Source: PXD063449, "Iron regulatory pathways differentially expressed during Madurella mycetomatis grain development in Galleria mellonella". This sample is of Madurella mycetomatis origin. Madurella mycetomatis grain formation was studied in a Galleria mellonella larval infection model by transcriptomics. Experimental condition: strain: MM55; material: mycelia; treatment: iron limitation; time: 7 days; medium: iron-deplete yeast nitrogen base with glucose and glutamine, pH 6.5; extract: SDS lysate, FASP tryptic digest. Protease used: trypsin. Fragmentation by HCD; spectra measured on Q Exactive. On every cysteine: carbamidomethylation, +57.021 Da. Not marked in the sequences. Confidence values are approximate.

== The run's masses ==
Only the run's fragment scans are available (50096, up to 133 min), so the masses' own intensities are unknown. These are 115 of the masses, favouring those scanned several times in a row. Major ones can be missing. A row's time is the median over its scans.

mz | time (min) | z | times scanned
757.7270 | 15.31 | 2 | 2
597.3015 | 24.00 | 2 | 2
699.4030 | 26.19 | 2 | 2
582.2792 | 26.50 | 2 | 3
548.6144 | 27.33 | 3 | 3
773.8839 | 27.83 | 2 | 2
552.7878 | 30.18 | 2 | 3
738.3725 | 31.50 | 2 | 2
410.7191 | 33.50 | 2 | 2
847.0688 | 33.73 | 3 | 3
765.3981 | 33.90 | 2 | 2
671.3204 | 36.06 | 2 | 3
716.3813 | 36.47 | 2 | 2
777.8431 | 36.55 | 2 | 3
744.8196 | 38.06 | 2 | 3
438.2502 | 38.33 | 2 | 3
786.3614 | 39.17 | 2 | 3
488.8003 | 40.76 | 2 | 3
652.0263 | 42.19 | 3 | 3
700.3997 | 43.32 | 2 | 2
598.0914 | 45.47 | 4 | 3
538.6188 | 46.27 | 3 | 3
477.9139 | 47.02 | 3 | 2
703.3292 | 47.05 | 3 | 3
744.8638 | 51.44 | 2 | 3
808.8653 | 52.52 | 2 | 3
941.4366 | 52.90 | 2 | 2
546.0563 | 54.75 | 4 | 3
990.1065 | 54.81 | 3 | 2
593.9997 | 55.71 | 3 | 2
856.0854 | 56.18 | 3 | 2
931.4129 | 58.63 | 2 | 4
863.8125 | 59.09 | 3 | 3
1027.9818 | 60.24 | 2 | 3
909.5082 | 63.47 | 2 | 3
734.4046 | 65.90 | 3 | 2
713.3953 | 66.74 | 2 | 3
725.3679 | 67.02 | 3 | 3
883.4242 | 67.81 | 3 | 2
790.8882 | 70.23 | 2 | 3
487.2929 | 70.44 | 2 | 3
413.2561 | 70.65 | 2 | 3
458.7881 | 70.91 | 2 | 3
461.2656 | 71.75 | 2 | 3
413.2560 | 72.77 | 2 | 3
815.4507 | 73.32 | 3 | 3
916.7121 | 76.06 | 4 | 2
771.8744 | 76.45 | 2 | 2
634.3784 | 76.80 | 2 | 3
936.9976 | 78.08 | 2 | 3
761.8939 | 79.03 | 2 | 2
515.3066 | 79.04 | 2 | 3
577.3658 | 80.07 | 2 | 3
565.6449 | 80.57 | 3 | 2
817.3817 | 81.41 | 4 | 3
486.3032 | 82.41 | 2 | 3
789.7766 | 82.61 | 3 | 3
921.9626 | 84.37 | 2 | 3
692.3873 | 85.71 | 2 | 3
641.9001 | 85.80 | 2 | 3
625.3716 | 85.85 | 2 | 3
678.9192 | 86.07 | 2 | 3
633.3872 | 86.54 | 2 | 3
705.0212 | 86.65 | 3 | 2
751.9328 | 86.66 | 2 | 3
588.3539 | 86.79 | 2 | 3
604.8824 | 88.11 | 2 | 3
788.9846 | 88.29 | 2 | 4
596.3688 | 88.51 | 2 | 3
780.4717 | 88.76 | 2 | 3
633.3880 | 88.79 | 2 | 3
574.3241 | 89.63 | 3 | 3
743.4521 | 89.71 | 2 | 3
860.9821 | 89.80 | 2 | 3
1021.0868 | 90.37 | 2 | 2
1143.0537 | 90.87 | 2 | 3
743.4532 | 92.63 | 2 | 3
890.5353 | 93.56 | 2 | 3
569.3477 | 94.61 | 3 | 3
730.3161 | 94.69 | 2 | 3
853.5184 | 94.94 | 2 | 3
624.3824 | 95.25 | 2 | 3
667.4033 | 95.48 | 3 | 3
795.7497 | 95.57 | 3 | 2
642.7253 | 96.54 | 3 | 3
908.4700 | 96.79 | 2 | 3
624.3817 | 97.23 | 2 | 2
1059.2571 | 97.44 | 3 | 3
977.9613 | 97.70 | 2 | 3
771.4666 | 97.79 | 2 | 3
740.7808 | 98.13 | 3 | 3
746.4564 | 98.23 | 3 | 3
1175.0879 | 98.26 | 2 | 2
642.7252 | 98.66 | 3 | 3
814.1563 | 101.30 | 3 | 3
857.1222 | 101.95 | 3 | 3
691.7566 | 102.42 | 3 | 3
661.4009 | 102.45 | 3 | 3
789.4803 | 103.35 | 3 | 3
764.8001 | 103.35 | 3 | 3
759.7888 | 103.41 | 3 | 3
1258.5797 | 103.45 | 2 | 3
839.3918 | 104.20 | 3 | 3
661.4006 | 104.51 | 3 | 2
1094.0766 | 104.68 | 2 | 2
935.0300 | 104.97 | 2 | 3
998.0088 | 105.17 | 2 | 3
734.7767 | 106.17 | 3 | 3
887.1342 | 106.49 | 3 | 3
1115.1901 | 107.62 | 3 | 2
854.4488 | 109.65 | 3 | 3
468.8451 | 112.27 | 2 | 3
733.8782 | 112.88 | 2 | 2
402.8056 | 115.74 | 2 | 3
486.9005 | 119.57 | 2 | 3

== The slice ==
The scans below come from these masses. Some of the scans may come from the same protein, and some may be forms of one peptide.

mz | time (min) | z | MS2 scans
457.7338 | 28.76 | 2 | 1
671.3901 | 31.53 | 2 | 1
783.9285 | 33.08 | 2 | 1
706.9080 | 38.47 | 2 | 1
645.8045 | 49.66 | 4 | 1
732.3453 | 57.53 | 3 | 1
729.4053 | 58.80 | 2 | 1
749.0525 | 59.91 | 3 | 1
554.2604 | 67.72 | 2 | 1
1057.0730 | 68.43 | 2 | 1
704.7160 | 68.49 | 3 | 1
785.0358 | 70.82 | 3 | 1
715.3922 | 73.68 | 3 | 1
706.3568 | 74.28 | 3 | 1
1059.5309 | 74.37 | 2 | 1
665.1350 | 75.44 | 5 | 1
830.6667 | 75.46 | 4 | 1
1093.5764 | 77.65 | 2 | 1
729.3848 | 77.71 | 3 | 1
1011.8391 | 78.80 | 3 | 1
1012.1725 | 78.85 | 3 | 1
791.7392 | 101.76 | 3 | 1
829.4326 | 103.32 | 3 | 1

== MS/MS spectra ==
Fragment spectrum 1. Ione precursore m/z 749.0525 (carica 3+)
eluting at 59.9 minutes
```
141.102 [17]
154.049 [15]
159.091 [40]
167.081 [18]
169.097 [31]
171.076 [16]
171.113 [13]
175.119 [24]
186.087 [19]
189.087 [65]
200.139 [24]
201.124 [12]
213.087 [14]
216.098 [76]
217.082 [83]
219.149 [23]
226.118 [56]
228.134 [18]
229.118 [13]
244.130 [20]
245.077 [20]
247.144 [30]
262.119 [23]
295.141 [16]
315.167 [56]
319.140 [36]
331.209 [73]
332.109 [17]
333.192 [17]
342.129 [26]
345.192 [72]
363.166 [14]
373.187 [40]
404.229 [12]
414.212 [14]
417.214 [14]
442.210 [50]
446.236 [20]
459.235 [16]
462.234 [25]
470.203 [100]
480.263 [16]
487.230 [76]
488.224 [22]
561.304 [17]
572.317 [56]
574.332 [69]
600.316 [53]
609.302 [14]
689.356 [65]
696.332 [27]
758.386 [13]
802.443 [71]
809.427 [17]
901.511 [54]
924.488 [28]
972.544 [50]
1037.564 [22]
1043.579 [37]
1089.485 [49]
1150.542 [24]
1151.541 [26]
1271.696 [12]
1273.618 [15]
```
Assignment: KDSLWQSEDLAAVIDKDVGR (prob. 99%)
Source protein: Fatty acid synthase subunit beta (MMYC01_208574, A0A175W241)
Peak identities:
331.209 → y3
802.443 → y7
574.332 → y5
689.356 → y6
226.118 → b2-H2O
901.511 → y8
972.544 → y9
1089.485 → b9
159.091 → imm(W)
1043.579 → y10
175.119 → y1
244.130 → b2
446.236 → y4
332.109 → int. SED
1273.618 → b11
758.386 → b6
1271.696 → y12
Probably mixed in: SEEPDEISEFWK, 2+, precursor 748.33. Ions: b2 217.082, y2 333.192, y3 480.263, y4 609.302, y5 696.332, y9 1150.542

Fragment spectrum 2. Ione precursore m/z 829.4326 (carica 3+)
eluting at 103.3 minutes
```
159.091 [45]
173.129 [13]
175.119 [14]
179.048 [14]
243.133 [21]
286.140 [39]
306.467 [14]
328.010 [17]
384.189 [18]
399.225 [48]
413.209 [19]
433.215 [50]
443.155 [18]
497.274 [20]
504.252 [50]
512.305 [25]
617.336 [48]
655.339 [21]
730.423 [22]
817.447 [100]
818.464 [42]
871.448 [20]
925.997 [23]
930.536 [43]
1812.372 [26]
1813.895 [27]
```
Assignment: LSSSPSAQLPSLDSWISLLAGSNR (prob. 90%)
Source protein: Fatty acid synthase subunit beta (MMYC01_208574, A0A175W241)
Peak identities:
817.447 → y8
433.215 → y4
504.252 → y5
617.336 → y6
159.091 → imm(W)
930.536 → y9
730.423 → y7
871.448 → b9
497.274 → int. PSAQL
384.189 → int. PSAQ
175.119 → y1
173.129 → a2

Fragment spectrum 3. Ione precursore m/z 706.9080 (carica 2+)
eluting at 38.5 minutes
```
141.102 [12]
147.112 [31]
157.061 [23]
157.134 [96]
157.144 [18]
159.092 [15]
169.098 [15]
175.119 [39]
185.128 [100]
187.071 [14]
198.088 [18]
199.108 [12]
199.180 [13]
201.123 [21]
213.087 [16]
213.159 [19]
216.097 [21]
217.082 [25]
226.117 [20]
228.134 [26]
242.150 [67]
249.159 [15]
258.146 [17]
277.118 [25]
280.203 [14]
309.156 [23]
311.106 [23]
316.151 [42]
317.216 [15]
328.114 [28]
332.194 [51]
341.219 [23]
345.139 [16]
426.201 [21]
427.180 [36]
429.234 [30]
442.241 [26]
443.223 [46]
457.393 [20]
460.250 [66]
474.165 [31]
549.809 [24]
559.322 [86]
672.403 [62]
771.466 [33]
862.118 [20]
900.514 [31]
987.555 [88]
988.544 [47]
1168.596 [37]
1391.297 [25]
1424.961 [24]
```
Assignment: ALLQSEVIVQGQK (prob. 99%)
Source protein: Fatty acid synthase subunit beta (MMYC01_208574, A0A175W241)
Peak identities:
185.128 → b2
157.134 → a2
987.555 → y9
559.322 → y5
242.150 → int. LQ
460.250 → y4
672.403 → y6
332.194 → y3
443.223 → y4-NH3
316.151 → int. SEV
771.466 → y7
900.514 → y8
147.112 → y1
429.234 → int. SEVI
442.241 → y4-H2O
228.134 → int. VQ
217.082 → int. SE
341.219 → int. IVQ
216.097 → int. QS
213.159 → int. VI
198.088 → int. QS-H2O
258.146 → y2-NH3
345.139 → int. QSE
280.203 → b3-H2O

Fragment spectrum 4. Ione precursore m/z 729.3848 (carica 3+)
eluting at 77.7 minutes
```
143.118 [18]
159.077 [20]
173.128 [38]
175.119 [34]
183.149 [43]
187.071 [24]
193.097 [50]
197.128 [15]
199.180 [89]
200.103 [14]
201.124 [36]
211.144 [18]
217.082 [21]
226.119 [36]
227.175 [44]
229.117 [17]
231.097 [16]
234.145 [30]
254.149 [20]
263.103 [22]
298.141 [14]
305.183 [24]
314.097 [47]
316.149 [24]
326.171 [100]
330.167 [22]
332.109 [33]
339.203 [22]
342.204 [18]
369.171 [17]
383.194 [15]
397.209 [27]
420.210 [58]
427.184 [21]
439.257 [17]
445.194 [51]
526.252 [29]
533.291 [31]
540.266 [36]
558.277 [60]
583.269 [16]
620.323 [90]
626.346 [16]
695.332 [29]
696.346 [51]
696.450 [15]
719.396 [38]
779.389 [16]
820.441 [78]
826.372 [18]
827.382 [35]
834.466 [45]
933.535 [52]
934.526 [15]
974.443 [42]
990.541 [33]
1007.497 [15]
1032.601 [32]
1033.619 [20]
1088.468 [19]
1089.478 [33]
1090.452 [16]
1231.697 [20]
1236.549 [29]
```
Assignment: LIDSEIPLDAEGLTVSIDASK (prob. 99%)
Source protein: Fatty acid synthase subunit beta (MMYC01_208574, A0A175W241)
Peak identities:
326.171 → int. PLD
620.323 → y6
199.180 → a2
820.441 → y8
558.277 → b5
420.210 → y4
933.535 → y9
445.194 → int. IDSE
314.097 → int. DSE-H2O
227.175 → b2
719.396 → y7
540.266 → b5-H2O
332.109 → int. DSE
990.541 → y10
533.291 → y5
234.145 → y2
526.252 → int. PLDAE
397.209 → int. PLDA
305.183 → y3
316.149 → int. IDS
330.167 → int. SEI
342.204 → b3
439.257 → int. IPLD
583.269 → int. PLDAEG
298.141 → int. IDS-H2O

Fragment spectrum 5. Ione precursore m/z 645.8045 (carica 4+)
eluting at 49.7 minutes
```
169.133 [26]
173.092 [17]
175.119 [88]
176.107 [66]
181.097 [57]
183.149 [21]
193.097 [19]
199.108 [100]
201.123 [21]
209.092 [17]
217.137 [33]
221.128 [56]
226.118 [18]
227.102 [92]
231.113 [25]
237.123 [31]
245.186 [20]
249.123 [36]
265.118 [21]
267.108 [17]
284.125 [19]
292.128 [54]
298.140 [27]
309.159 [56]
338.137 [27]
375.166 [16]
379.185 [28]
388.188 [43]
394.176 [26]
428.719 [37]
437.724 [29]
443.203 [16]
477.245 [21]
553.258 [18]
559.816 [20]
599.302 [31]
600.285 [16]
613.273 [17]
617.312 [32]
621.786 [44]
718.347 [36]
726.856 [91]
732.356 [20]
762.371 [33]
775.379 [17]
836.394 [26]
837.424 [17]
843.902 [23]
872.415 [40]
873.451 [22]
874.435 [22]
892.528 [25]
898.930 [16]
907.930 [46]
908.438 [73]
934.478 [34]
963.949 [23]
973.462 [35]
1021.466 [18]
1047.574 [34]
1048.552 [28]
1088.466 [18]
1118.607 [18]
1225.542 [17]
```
Assignment: FTYQPEAGYAPIHEIMDGRNDR (prob. 99%)
Source protein: Fatty acid synthase subunit beta (MMYC01_208574, A0A175W241)
Peak identities:
726.856 → y12²⁺
175.119 → y1
908.438 → y16²⁺ M+1
309.159 → y5²⁺
221.128 → a2
292.128 → int. AGY
907.930 → y16²⁺
621.786 → y10²⁺
872.415 → y15²⁺
718.347 → y12-NH3²⁺
249.123 → b2
762.371 → y13²⁺
617.312 → y5
599.302 → y5-H2O
298.140 → int. PEA
394.176 → b3-H2O
231.113 → b2-H2O
963.949 → y17-NH3²⁺
843.902 → y14²⁺
477.245 → int. PIHE
1088.466 → y9-NH3
553.258 → y9²⁺
1225.542 → b11
613.273 → y10-NH3²⁺
443.203 → int. DGRN
600.285 → y5-NH3
898.930 → y16-H2O²⁺

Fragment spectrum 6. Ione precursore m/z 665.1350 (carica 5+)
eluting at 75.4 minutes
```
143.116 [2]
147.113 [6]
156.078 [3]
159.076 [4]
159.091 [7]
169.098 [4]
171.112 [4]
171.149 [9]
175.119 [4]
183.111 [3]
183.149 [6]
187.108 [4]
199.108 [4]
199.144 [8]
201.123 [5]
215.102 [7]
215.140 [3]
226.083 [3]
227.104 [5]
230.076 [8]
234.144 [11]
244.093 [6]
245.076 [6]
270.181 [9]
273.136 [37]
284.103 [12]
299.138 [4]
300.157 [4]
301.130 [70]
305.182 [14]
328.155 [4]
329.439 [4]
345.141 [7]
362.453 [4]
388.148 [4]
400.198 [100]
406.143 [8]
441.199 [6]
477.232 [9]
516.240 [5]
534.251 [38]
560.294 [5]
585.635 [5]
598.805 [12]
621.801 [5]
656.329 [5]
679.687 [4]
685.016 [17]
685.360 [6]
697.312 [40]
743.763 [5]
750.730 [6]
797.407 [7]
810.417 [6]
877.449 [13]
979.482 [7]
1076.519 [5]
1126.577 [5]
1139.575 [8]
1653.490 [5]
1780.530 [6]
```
Assignment: VDEPIKDILDGIHNGHIEGLTQDLYGGDASK as its M+2 isotope (prob. 90%)
Source protein: Fatty acid synthase subunit beta (MMYC01_208574, A0A175W241)
Peak identities:
697.312 → y7
534.251 → y6
685.016 → b19³⁺
305.182 → y3
877.449 → b16²⁺
234.144 → y2
477.232 → y5
230.076 → int. GGD
345.141 → int. TQD
215.102 → b2
797.407 → b7
147.113 → y1
244.093 → int. GDA
441.199 → b4
516.240 → y6-H2O
300.157 → int. IEG
187.108 → a2

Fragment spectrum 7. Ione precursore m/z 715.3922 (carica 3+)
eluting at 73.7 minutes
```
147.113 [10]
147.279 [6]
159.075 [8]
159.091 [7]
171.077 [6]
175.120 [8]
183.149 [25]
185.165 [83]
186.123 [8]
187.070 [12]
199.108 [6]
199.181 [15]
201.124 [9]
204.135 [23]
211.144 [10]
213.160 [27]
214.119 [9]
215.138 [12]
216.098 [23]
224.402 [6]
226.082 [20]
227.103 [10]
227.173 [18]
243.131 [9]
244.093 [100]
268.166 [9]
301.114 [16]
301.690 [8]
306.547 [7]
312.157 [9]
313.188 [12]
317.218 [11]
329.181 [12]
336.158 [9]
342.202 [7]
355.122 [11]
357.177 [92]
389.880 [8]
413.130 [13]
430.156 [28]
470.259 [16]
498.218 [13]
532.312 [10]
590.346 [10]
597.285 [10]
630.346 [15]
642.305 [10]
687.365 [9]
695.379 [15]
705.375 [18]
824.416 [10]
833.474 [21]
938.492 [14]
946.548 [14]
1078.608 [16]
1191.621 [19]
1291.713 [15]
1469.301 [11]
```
Assignment: LVGENEIVVNMIKDTTALGK (prob. 99%)
Source protein: Fatty acid synthase subunit beta (MMYC01_208574, A0A175W241)
Peak identities:
357.177 → int. NEI
185.165 → a2
430.156 → int. GENE
213.160 → b2
204.135 → y2
833.474 → y8
1191.621 → y11
705.375 → y7
301.114 → int. GEN
695.379 → y13²⁺
946.548 → y9
313.188 → int. VVN
317.218 → y3
590.346 → y6
147.113 → y1
642.305 → b6
687.365 → y7-H2O
186.123 → y2-H2O
342.202 → int. EIV

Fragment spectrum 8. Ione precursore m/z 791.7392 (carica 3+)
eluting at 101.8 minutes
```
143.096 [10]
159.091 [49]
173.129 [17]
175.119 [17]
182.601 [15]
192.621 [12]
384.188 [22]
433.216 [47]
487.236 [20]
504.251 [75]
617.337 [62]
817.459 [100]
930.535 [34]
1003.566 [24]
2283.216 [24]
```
Against scan 2, the neutral mass is about 113.08 Da lighter. Recurring here: that scan's y1, y4, y5, y6, y8 and y9.
Assignment: SSSPSAQLPSLDSWISLLAGSNR (prob. 90%)
Source protein: Fatty acid synthase subunit beta (MMYC01_208574, A0A175W241)
Peak identities:
817.459 → y8
504.251 → y5
617.337 → y6
159.091 → imm(W)
433.216 → y4
930.535 → y9
384.188 → int. PSAQ
175.119 → y1

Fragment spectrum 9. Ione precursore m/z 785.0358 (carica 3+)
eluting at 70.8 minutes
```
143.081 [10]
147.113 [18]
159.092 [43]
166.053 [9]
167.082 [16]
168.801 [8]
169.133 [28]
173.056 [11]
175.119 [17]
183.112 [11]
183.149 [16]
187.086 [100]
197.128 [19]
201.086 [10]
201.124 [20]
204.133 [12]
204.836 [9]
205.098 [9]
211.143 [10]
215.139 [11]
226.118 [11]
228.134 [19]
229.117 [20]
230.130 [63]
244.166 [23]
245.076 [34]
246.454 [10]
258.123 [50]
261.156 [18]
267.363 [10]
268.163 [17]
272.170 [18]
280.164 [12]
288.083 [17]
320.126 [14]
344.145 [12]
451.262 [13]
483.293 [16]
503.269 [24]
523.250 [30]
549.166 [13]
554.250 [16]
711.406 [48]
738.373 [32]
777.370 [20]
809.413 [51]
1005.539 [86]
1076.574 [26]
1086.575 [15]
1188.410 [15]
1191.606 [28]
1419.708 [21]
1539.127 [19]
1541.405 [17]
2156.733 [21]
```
Assignment: AWFGDDELDLDAPVASKFDGGK (prob. 99%)
Source protein: Fatty acid synthase subunit beta (MMYC01_208574, A0A175W241)
Peak identities:
1005.539 → y10
230.130 → a2
809.413 → y8
258.123 → b2
159.092 → imm(W)
245.076 → int. DE
738.373 → y7
523.250 → y5
1191.606 → y12
169.133 → int. PV-CO
1076.574 → y11
503.269 → y10²⁺
1419.708 → y14
229.117 → int. LD
201.124 → int. LD-CO
197.128 → int. PV
147.113 → y1
261.156 → y3
288.083 → int. GDD
268.163 → int. APV
483.293 → int. PVASK
320.126 → int. FGD
344.145 → int. DLD
204.133 → y2
173.056 → int. GD
205.098 → int. FG

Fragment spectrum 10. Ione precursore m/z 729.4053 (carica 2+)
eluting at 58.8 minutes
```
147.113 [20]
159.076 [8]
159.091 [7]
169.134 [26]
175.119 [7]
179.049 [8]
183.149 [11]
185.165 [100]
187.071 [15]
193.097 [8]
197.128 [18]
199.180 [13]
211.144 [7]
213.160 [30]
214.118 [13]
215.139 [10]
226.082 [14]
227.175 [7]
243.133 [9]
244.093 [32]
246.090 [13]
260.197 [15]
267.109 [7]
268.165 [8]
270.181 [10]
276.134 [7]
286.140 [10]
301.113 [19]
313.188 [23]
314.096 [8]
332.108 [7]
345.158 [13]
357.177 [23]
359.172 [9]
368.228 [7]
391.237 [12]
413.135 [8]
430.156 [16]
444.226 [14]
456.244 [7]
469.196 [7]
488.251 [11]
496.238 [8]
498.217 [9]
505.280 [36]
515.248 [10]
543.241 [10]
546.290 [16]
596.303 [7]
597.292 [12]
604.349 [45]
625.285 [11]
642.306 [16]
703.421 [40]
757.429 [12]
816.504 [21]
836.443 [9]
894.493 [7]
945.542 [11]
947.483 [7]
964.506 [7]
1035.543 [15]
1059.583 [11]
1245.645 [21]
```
Compared with scan 7, this peptide measures about 686.36 Da lighter. The peaks in common include that scan's b2, b6 and y1. Shifted by that mass: scan 7's y9 to 260.197 (y2 here).
Assignment: LVGENEIVVNMIK (prob. 99%)
Source protein: Fatty acid synthase subunit beta (MMYC01_208574, A0A175W241)
Peak identities:
185.165 → a2
604.349 → y5
703.421 → y6
505.280 → y4
244.093 → int. EN
213.160 → b2
357.177 → int. NEI
313.188 → int. VVN
816.504 → y7
1245.645 → y11
147.113 → y1
301.113 → int. GEN
430.156 → int. GENE
642.306 → b6
187.071 → int. GE
260.197 → y2
444.226 → int. VVNM
226.082 → int. EN-H2O
214.118 → int. VN
345.158 → int. VNM
246.090 → int. NM
391.237 → y3
945.542 → y8
625.285 → b6-NH3
1059.583 → y9
488.251 → y4-NH3
215.139 → int. EI-CO
270.181 → b3
286.140 → int. VGE
243.133 → int. EI
836.443 → b8-H2O
359.172 → int. NMI
159.076 → int. GE-CO
496.238 → b5-NH3
456.244 → int. NEIV

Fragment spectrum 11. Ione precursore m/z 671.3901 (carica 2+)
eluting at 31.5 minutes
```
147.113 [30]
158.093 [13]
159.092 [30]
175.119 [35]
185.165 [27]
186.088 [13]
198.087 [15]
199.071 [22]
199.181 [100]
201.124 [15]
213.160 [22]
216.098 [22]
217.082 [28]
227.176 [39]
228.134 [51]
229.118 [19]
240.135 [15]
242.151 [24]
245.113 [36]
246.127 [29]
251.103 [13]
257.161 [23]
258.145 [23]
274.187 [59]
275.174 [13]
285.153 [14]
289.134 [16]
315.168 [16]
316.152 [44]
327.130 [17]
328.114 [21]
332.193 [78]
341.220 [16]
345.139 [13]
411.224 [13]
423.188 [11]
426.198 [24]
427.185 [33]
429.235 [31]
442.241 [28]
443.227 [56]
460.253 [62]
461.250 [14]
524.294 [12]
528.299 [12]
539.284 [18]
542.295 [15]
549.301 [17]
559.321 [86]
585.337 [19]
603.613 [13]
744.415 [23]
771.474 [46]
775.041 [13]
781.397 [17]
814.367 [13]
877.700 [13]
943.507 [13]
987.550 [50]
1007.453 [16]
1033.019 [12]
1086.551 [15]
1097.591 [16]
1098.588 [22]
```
Relative to scan 3, this peptide measures about 71.04 Da lighter. Recurring here: that scan's y1, y3, y4, y5, y7 and y9.
Assignment: LLQSEVIVQGQK (prob. 99%)
Source protein: Fatty acid synthase subunit beta (MMYC01_208574, A0A175W241)
Peak identities:
199.181 → a2
559.321 → y5
332.193 → y3
460.253 → y4
443.227 → y4-NH3
228.134 → int. VQ
987.550 → y9
771.474 → y7
316.152 → int. SEV
227.176 → b2
429.235 → int. SEVI
147.113 → y1
217.082 → int. SE
442.241 → y4-H2O
185.165 → int. VI-CO
242.151 → int. LQ
258.145 → y2-NH3
257.161 → y2-H2O
213.160 → int. VI
216.098 → int. QS
199.071 → int. SE-H2O
1098.588 → y10-NH3
229.118 → int. EV
549.301 → y10-H2O²⁺
327.130 → int. QSE-H2O
315.168 → y3-NH3
1097.591 → y10-H2O
341.220 → int. IVQ
201.124 → int. EV-CO
198.087 → int. QS-H2O
542.295 → y5-NH3
158.093 → int. QG-CO
345.139 → int. QSE
186.088 → int. QG
275.174 → y2

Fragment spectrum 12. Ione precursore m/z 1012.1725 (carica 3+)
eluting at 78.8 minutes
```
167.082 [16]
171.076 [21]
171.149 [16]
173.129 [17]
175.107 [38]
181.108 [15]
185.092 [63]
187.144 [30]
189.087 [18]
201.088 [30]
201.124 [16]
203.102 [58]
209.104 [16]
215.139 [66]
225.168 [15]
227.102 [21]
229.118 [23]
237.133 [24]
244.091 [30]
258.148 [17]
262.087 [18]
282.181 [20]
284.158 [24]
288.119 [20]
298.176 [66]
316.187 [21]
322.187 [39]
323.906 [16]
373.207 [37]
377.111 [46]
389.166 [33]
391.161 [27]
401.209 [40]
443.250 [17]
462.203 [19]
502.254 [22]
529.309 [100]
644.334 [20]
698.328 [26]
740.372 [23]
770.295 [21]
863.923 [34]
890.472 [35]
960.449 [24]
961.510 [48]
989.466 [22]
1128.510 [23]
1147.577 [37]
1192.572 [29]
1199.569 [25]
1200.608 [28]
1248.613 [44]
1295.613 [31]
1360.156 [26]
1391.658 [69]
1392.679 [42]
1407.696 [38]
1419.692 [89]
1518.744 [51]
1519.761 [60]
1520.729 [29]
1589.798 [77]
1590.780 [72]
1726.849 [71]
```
Assignment: TTITSEAINEFVHAVGNTGEAFVDRPEK as its M+2 isotope (prob. 99%)
Source protein: Fatty acid synthase subunit beta (MMYC01_208574, A0A175W241)
Peak identities:
529.309 → y4
1419.692 → y13
1589.798 → y15
1726.849 → y16
298.176 → b3-H2O
215.139 → int. TI
185.092 → b2-H2O
203.102 → b2
1518.744 → y14
961.510 → y8
1248.613 → y11
175.107 → a2
373.207 → y3
1147.577 → y10
890.472 → y7
863.923 → y16²⁺
389.166 → int. TSEA
187.144 → int. TI-CO
244.091 → int. NE
201.088 → int. EA
1200.608 → y22²⁺
391.161 → int. NEF
237.133 → int. VH
316.187 → b3
227.102 → int. PE
171.076 → int. TS-H2O
644.334 → y5
288.119 → int. SEA
189.087 → int. TS
258.148 → y2-H2O
209.104 → int. HA
181.108 → int. HA-CO

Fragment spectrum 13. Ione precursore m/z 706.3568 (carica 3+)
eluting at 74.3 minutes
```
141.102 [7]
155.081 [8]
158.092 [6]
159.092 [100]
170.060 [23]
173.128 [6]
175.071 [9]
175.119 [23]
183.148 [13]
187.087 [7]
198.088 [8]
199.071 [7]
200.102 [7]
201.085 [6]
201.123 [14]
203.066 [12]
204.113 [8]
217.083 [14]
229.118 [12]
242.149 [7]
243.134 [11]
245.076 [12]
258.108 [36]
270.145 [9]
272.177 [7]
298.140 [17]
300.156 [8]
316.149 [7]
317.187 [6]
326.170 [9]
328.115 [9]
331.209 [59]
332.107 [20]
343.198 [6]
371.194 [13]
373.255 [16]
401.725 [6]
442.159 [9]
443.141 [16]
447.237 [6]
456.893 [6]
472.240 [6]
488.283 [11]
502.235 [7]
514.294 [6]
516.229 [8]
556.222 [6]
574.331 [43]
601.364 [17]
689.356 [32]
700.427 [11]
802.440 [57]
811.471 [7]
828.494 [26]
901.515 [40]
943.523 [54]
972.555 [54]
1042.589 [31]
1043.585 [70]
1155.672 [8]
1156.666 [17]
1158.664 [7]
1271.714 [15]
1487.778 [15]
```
Compared with scan 1, this peptide measures about 128.09 Da lighter. Recurring here: that scan's y3, y5, y6, y7, y8, y9, y10 and y12.
Assignment: DSLWQSEDLAAVIDKDVGR (prob. 99%)
Source protein: Fatty acid synthase subunit beta (MMYC01_208574, A0A175W241)
Peak identities:
159.092 → imm(W)
1043.585 → y10
331.209 → y3
802.440 → y7
972.555 → y9
574.331 → y5
901.515 → y8
689.356 → y6
175.119 → y1
332.107 → int. SED
298.140 → b3-H2O
1156.666 → y11
1487.778 → y14
1271.714 → y12
217.083 → int. SE
201.123 → int. SL
371.194 → int. DLAA
229.118 → int. DL
203.066 → b2
245.076 → int. ED
175.071 → a2
300.156 → int. DLA
316.149 → b3
242.149 → int. AAV
502.235 → b4
199.071 → int. SE-H2O
472.240 → int. IDKD
158.092 → y1-NH3
343.198 → int. KDV
401.725 → y7²⁺
173.128 → int. SL-CO

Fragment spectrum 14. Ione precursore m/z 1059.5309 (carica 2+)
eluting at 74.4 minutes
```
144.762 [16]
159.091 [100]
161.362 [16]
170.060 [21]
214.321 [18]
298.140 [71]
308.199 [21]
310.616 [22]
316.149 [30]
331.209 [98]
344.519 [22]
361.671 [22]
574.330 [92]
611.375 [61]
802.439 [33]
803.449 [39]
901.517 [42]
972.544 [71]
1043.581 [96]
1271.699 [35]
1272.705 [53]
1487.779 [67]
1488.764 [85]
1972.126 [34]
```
Assignment: DSLWQSEDLAAVIDKDVGR as its M+1 isotope (prob. 99%)
Source protein: Fatty acid synthase subunit beta (MMYC01_208574, A0A175W241)
Peak identities:
159.091 → imm(W)
331.209 → y3
1043.581 → y10
574.330 → y5
298.140 → b3-H2O
972.544 → y9
1487.779 → y14
1272.705 → y12 M+1
901.517 → y8
1271.699 → y12
802.439 → y7
316.149 → b3

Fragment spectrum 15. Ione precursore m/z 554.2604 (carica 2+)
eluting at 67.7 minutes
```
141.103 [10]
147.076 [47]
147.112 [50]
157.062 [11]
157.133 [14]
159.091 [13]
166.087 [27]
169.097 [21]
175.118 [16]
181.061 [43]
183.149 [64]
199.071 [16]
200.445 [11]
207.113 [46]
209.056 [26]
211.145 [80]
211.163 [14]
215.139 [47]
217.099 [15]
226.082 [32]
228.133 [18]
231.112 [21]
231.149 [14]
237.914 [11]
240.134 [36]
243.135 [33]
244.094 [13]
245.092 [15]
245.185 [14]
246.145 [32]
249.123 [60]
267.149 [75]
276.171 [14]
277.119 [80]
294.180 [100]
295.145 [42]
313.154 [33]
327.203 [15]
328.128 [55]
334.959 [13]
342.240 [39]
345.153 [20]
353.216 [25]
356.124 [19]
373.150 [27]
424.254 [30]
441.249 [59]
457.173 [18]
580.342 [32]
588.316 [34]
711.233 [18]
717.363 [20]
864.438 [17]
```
Assignment: ENFEFFFK (prob. 99%)
Source protein: Fatty acid synthase subunit beta (MMYC01_208574, A0A175W241)
Peak identities:
294.180 → y2
441.249 → y3
147.112 → y1
588.316 → y4
226.082 → b2-H2O
373.150 → b3-H2O
717.363 → y5
276.171 → y2-H2O
244.094 → b2

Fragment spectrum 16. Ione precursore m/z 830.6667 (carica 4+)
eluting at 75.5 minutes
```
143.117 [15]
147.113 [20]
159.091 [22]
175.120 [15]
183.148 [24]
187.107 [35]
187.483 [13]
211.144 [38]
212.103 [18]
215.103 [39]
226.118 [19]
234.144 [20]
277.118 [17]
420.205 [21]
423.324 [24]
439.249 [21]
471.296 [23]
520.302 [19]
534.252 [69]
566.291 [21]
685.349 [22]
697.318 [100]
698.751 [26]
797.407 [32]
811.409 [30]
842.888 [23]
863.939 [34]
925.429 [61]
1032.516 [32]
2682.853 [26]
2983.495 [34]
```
Assignment: VDEPIKDILDGIHNGHIEGLTQDLYGGDASK (prob. 90%)
Source protein: Fatty acid synthase subunit beta (MMYC01_208574, A0A175W241)
Peak identities:
697.318 → y7
534.252 → y6
925.429 → y9
215.103 → b2
211.144 → int. PI
187.107 → a2
797.407 → b7
183.148 → int. PI-CO
420.205 → y4
234.144 → y2
147.113 → y1

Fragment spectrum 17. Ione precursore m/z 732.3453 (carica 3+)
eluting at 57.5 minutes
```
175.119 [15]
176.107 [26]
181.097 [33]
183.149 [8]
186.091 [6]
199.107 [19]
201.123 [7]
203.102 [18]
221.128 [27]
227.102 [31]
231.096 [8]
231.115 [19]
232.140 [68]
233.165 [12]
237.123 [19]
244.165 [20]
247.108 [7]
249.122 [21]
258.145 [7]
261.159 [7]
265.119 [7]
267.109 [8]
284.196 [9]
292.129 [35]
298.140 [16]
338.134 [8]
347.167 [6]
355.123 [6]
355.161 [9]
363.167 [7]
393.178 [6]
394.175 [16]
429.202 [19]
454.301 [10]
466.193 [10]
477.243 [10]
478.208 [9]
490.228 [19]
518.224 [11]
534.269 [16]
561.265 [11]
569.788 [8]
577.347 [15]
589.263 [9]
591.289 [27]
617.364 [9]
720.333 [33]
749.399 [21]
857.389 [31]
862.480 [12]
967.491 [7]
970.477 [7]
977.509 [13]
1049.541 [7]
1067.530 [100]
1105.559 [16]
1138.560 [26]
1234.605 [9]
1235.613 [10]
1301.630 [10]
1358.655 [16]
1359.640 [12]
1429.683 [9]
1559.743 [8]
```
Against scan 5, this peptide measures about 385.17 Da lighter. Shared peaks include that scan's b2 and y1. Moved by the same mass, divided by the ion's charge: scan 5's y5 to 232.140 (y2 here), y10²⁺ to 429.202 (y7²⁺ here), y12²⁺ to 534.269 (y9²⁺ here), y13²⁺ to 569.788 (y10²⁺ here).
Assignment: FTYQPEAGYAPIHEIMDGR (prob. 99%)
Source protein: Fatty acid synthase subunit beta (MMYC01_208574, A0A175W241)
Peak identities:
1067.530 → y9
232.140 → y2
292.129 → int. YQ
720.333 → y6
227.102 → int. PE
857.389 → y7
221.128 → a2
591.289 → y5
1138.560 → y10
249.122 → b2
429.202 → y7²⁺
231.115 → b2-H2O
237.123 → int. TY-CO
199.107 → int. PE-CO
490.228 → int. TYQP
394.175 → b3-H2O
534.269 → y9²⁺
298.140 → int. PEA
1358.655 → y12
175.119 → y1
518.224 → int. YQPE
477.243 → int. PIHE
1301.630 → y11
1429.683 → y13
478.208 → y4
589.263 → int. PEAGYA
355.161 → int. QPE
231.096 → y4-NH3²⁺
569.788 → y10²⁺
267.109 → int. HE
265.119 → int. TY
247.108 → int. TY-H2O
363.167 → int. AGYA
970.477 → y8
347.167 → y3
393.178 → int. TYQ

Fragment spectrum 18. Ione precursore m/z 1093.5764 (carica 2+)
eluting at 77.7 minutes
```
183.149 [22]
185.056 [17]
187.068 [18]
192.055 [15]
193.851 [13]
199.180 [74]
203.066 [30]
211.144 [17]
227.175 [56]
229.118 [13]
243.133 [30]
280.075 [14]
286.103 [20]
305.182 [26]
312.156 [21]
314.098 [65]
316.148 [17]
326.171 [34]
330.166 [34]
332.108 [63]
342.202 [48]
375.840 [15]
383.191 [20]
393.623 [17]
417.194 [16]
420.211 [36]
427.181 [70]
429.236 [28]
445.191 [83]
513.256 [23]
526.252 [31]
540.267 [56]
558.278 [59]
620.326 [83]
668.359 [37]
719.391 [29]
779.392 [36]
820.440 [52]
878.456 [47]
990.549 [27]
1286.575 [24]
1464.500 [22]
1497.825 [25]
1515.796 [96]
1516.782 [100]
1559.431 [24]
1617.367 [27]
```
The same neutral mass as scan 4, at another charge and at about the same time. The peaks in common include that scan's b3, b5, y3, y4, y6, y7, y8 and y10.
Assignment: LIDSEIPLDAEGLTVSIDASK (prob. 99%)
Source protein: Fatty acid synthase subunit beta (MMYC01_208574, A0A175W241)
Peak identities:
1515.796 → y15
620.326 → y6
445.191 → int. IDSE
199.180 → a2
314.098 → int. DSE-H2O
332.108 → int. DSE
558.278 → b5
540.267 → b5-H2O
227.175 → b2
820.440 → y8
342.202 → b3
420.211 → y4
326.171 → int. PLD
330.166 → int. SEI
526.252 → int. PLDAE
719.391 → y7
429.236 → b4
990.549 → y10
305.182 → y3
312.156 → int. SEI-H2O
316.148 → int. IDS

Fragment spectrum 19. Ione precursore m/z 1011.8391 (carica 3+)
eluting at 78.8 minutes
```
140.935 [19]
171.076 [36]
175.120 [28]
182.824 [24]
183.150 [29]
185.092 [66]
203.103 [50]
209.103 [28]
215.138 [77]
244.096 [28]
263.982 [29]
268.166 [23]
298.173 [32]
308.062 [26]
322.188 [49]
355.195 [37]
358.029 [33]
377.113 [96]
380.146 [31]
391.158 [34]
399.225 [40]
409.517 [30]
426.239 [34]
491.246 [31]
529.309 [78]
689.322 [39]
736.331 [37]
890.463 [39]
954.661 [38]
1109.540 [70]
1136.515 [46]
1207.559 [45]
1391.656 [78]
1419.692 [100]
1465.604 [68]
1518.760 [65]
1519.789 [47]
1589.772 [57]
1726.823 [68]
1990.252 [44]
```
Assignment: TTITSEAINEFVHAVGNTGEAFVDRPEK as its M+1 isotope (prob. 90%)
Source protein: Fatty acid synthase subunit beta (MMYC01_208574, A0A175W241)
Peak identities:
1419.692 → y13
529.309 → y4
1726.823 → y16
185.092 → b2-H2O
1518.760 → y14
1589.772 → y15
203.103 → b2
399.225 → b4-H2O
890.463 → y7
355.195 → y3-H2O
298.173 → b3-H2O

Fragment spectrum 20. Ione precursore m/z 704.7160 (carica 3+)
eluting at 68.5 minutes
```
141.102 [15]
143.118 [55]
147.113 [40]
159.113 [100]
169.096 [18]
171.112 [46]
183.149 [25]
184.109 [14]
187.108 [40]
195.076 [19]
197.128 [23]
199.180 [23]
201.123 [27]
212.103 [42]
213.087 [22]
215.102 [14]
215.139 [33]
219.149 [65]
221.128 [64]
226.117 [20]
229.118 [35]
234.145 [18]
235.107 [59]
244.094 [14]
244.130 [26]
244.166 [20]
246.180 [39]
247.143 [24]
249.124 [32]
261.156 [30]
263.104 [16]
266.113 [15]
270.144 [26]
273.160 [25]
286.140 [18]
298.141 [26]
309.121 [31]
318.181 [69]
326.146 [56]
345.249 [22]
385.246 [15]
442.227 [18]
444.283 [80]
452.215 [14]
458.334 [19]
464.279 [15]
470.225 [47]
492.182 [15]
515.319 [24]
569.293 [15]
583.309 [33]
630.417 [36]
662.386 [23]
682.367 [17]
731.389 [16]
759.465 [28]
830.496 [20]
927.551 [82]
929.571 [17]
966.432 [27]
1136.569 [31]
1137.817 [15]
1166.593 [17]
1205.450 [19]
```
Assignment: GLFVEISNPNNPAETAIVVK (prob. 99%)
Source protein: Fatty acid synthase subunit beta (MMYC01_208574, A0A175W241)
Peak identities:
927.551 → y9
318.181 → b3
326.146 → int. NPN
143.118 → a2
470.225 → int. PAETA
171.112 → b2
147.113 → y1
246.180 → y2
630.417 → y6
583.309 → int. PAETAI
759.465 → y7
298.141 → int. PAE
345.249 → y3
830.496 → y8
458.334 → y4
464.279 → y9²⁺
385.246 → int. TAIV

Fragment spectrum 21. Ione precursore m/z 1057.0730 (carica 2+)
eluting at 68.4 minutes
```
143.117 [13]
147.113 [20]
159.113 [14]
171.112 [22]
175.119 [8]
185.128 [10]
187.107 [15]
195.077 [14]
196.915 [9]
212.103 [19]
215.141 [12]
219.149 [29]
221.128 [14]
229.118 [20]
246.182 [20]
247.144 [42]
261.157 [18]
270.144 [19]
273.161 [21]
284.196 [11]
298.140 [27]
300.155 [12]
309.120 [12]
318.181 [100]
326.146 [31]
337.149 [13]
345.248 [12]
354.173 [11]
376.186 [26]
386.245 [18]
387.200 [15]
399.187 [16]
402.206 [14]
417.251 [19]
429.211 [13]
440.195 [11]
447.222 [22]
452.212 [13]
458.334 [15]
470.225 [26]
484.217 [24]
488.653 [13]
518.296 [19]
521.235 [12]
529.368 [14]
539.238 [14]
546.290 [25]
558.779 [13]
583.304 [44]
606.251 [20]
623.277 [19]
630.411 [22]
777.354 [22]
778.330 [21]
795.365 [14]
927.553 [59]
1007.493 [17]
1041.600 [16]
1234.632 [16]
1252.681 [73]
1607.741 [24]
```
Assignment: GLFVEISNPNNPAETAIVVK as its M+1 isotope (prob. 99%)
Source protein: Fatty acid synthase subunit beta (MMYC01_208574, A0A175W241)
Peak identities:
318.181 → b3
1252.681 → y12
927.553 → y9
326.146 → int. NPN
298.140 → int. PAE
376.186 → int. FVE
470.225 → int. PAETA
546.290 → b5
630.411 → y6
171.112 → b2
147.113 → y1
246.182 → y2
518.296 → a5
623.277 → int. PNNPAE
417.251 → b4
399.187 → int. PAET
1041.600 → y10
458.334 → y4
529.368 → y5
143.117 → a2
345.248 → y3
284.196 → int. AIV

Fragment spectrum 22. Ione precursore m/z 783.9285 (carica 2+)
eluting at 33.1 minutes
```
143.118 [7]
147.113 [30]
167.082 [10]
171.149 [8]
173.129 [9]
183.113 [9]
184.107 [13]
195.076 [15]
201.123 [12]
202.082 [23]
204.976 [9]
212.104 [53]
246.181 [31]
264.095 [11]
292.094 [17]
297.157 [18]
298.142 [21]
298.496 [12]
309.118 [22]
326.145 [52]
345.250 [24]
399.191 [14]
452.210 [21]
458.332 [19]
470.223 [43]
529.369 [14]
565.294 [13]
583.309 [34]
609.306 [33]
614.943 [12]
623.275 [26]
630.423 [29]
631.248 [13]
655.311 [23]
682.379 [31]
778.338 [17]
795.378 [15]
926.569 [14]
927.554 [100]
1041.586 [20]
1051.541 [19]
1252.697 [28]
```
Relative to scan 20, this peptide measures about 545.28 Da lighter. The peaks in common include scan 20's y1, y2, y3, y4, y6 and y9.
Assignment: ISNPNNPAETAIVVK (prob. 99%)
Source protein: Fatty acid synthase subunit beta (MMYC01_208574, A0A175W241)
Peak identities:
927.554 → y9
212.104 → int. NP
326.145 → int. NPN
470.223 → int. PAETA
583.309 → int. PAETAI
246.181 → y2
147.113 → y1
630.423 → y6
1252.697 → y12
623.275 → b6-NH3
345.250 → y3
202.082 → int. SN
298.142 → b3-NH3
1041.586 → y10
458.332 → y4
297.157 → b3-H2O
529.369 → y5
184.107 → int. NP-CO
201.123 → b2
183.113 → b2-H2O
173.129 → a2

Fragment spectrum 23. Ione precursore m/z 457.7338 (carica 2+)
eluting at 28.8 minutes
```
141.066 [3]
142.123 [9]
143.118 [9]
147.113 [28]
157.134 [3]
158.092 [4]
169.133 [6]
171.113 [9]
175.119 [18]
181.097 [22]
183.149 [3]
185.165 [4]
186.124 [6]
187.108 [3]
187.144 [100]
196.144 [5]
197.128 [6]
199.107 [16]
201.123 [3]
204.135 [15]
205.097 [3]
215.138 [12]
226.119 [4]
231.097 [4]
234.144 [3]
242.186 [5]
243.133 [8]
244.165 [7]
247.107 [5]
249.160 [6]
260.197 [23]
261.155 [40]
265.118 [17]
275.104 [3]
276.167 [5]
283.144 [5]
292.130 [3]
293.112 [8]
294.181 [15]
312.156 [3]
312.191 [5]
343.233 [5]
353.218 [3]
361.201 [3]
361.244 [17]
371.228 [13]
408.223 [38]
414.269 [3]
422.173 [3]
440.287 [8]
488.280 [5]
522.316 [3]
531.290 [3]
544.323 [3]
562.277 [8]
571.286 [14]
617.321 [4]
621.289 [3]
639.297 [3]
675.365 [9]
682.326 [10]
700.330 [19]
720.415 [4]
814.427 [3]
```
Assignment: TIEYFGGK (prob. 99%)
Source protein: Fatty acid synthase subunit beta (MMYC01_208574, A0A175W241)
Peak identities:
187.144 → a2
261.155 → y3
408.223 → y4
147.113 → y1
700.330 → y6
265.118 → int. EY-CO
204.135 → y2
571.286 → y5
215.138 → b2
293.112 → int. EY
243.133 → int. IE
186.124 → y2-H2O
197.128 → b2-H2O
275.104 → int. EY-H2O
205.097 → int. FG
187.108 → y2-NH3

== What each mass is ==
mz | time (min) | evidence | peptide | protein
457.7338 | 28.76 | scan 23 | TIEYFGGK | Fatty acid synthase subunit beta (A0A175W241)
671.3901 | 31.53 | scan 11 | LLQSEVIVQGQK | Fatty acid synthase subunit beta (A0A175W241)
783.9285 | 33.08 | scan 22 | ISNPNNPAETAIVVK | Fatty acid synthase subunit beta (A0A175W241)
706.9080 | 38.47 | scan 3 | ALLQSEVIVQGQK | Fatty acid synthase subunit beta (A0A175W241)
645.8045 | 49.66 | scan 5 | FTYQPEAGYAPIHEIMDGRNDR | Fatty acid synthase subunit beta (A0A175W241)
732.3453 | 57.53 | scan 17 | FTYQPEAGYAPIHEIMDGR | Fatty acid synthase subunit beta (A0A175W241)
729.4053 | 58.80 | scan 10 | LVGENEIVVNMIK | Fatty acid synthase subunit beta (A0A175W241)
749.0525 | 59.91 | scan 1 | KDSLWQSEDLAAVIDKDVGR | Fatty acid synthase subunit beta (A0A175W241)
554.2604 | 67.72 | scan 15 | ENFEFFFK | Fatty acid synthase subunit beta (A0A175W241)
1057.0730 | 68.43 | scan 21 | GLFVEISNPNNPAETAIVVK as its M+1 isotope | Fatty acid synthase subunit beta (A0A175W241)
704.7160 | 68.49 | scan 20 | GLFVEISNPNNPAETAIVVK | Fatty acid synthase subunit beta (A0A175W241)
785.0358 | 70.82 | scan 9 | AWFGDDELDLDAPVASKFDGGK | Fatty acid synthase subunit beta (A0A175W241)
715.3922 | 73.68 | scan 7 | LVGENEIVVNMIKDTTALGK | Fatty acid synthase subunit beta (A0A175W241)
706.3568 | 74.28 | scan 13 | DSLWQSEDLAAVIDKDVGR | Fatty acid synthase subunit beta (A0A175W241)
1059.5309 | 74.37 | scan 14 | DSLWQSEDLAAVIDKDVGR as its M+1 isotope | Fatty acid synthase subunit beta (A0A175W241)
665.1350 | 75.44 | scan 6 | VDEPIKDILDGIHNGHIEGLTQDLYGGDASK as its M+2 isotope | Fatty acid synthase subunit beta (A0A175W241)
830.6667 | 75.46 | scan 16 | VDEPIKDILDGIHNGHIEGLTQDLYGGDASK | Fatty acid synthase subunit beta (A0A175W241)
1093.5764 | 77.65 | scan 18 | LIDSEIPLDAEGLTVSIDASK | Fatty acid synthase subunit beta (A0A175W241)
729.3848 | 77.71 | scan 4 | LIDSEIPLDAEGLTVSIDASK | Fatty acid synthase subunit beta (A0A175W241)
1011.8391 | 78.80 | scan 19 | TTITSEAINEFVHAVGNTGEAFVDRPEK as its M+1 isotope | Fatty acid synthase subunit beta (A0A175W241)
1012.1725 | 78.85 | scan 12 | TTITSEAINEFVHAVGNTGEAFVDRPEK as its M+2 isotope | Fatty acid synthase subunit beta (A0A175W241)
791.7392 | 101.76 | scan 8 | SSSPSAQLPSLDSWISLLAGSNR | Fatty acid synthase subunit beta (A0A175W241)
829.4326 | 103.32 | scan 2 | LSSSPSAQLPSLDSWISLLAGSNR | Fatty acid synthase subunit beta (A0A175W241)

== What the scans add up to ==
- Scans 1, 2, 3, 4, 5, 6, 7, 8, 9, 10, 11, 12, 13, 14, 15, 16, 17, 18, 19, 20, 21, 22 and 23: 18 peptides of Fatty acid synthase subunit beta (MMYC01_208574, A0A175W241). These scans cover residues 1031-1058, 1074-1104, 1107-1135, 1140-1163, 1168-1180, 1195-1214, 1230-1249, 1257-1278 and 1286-1335 of its 2123 residues.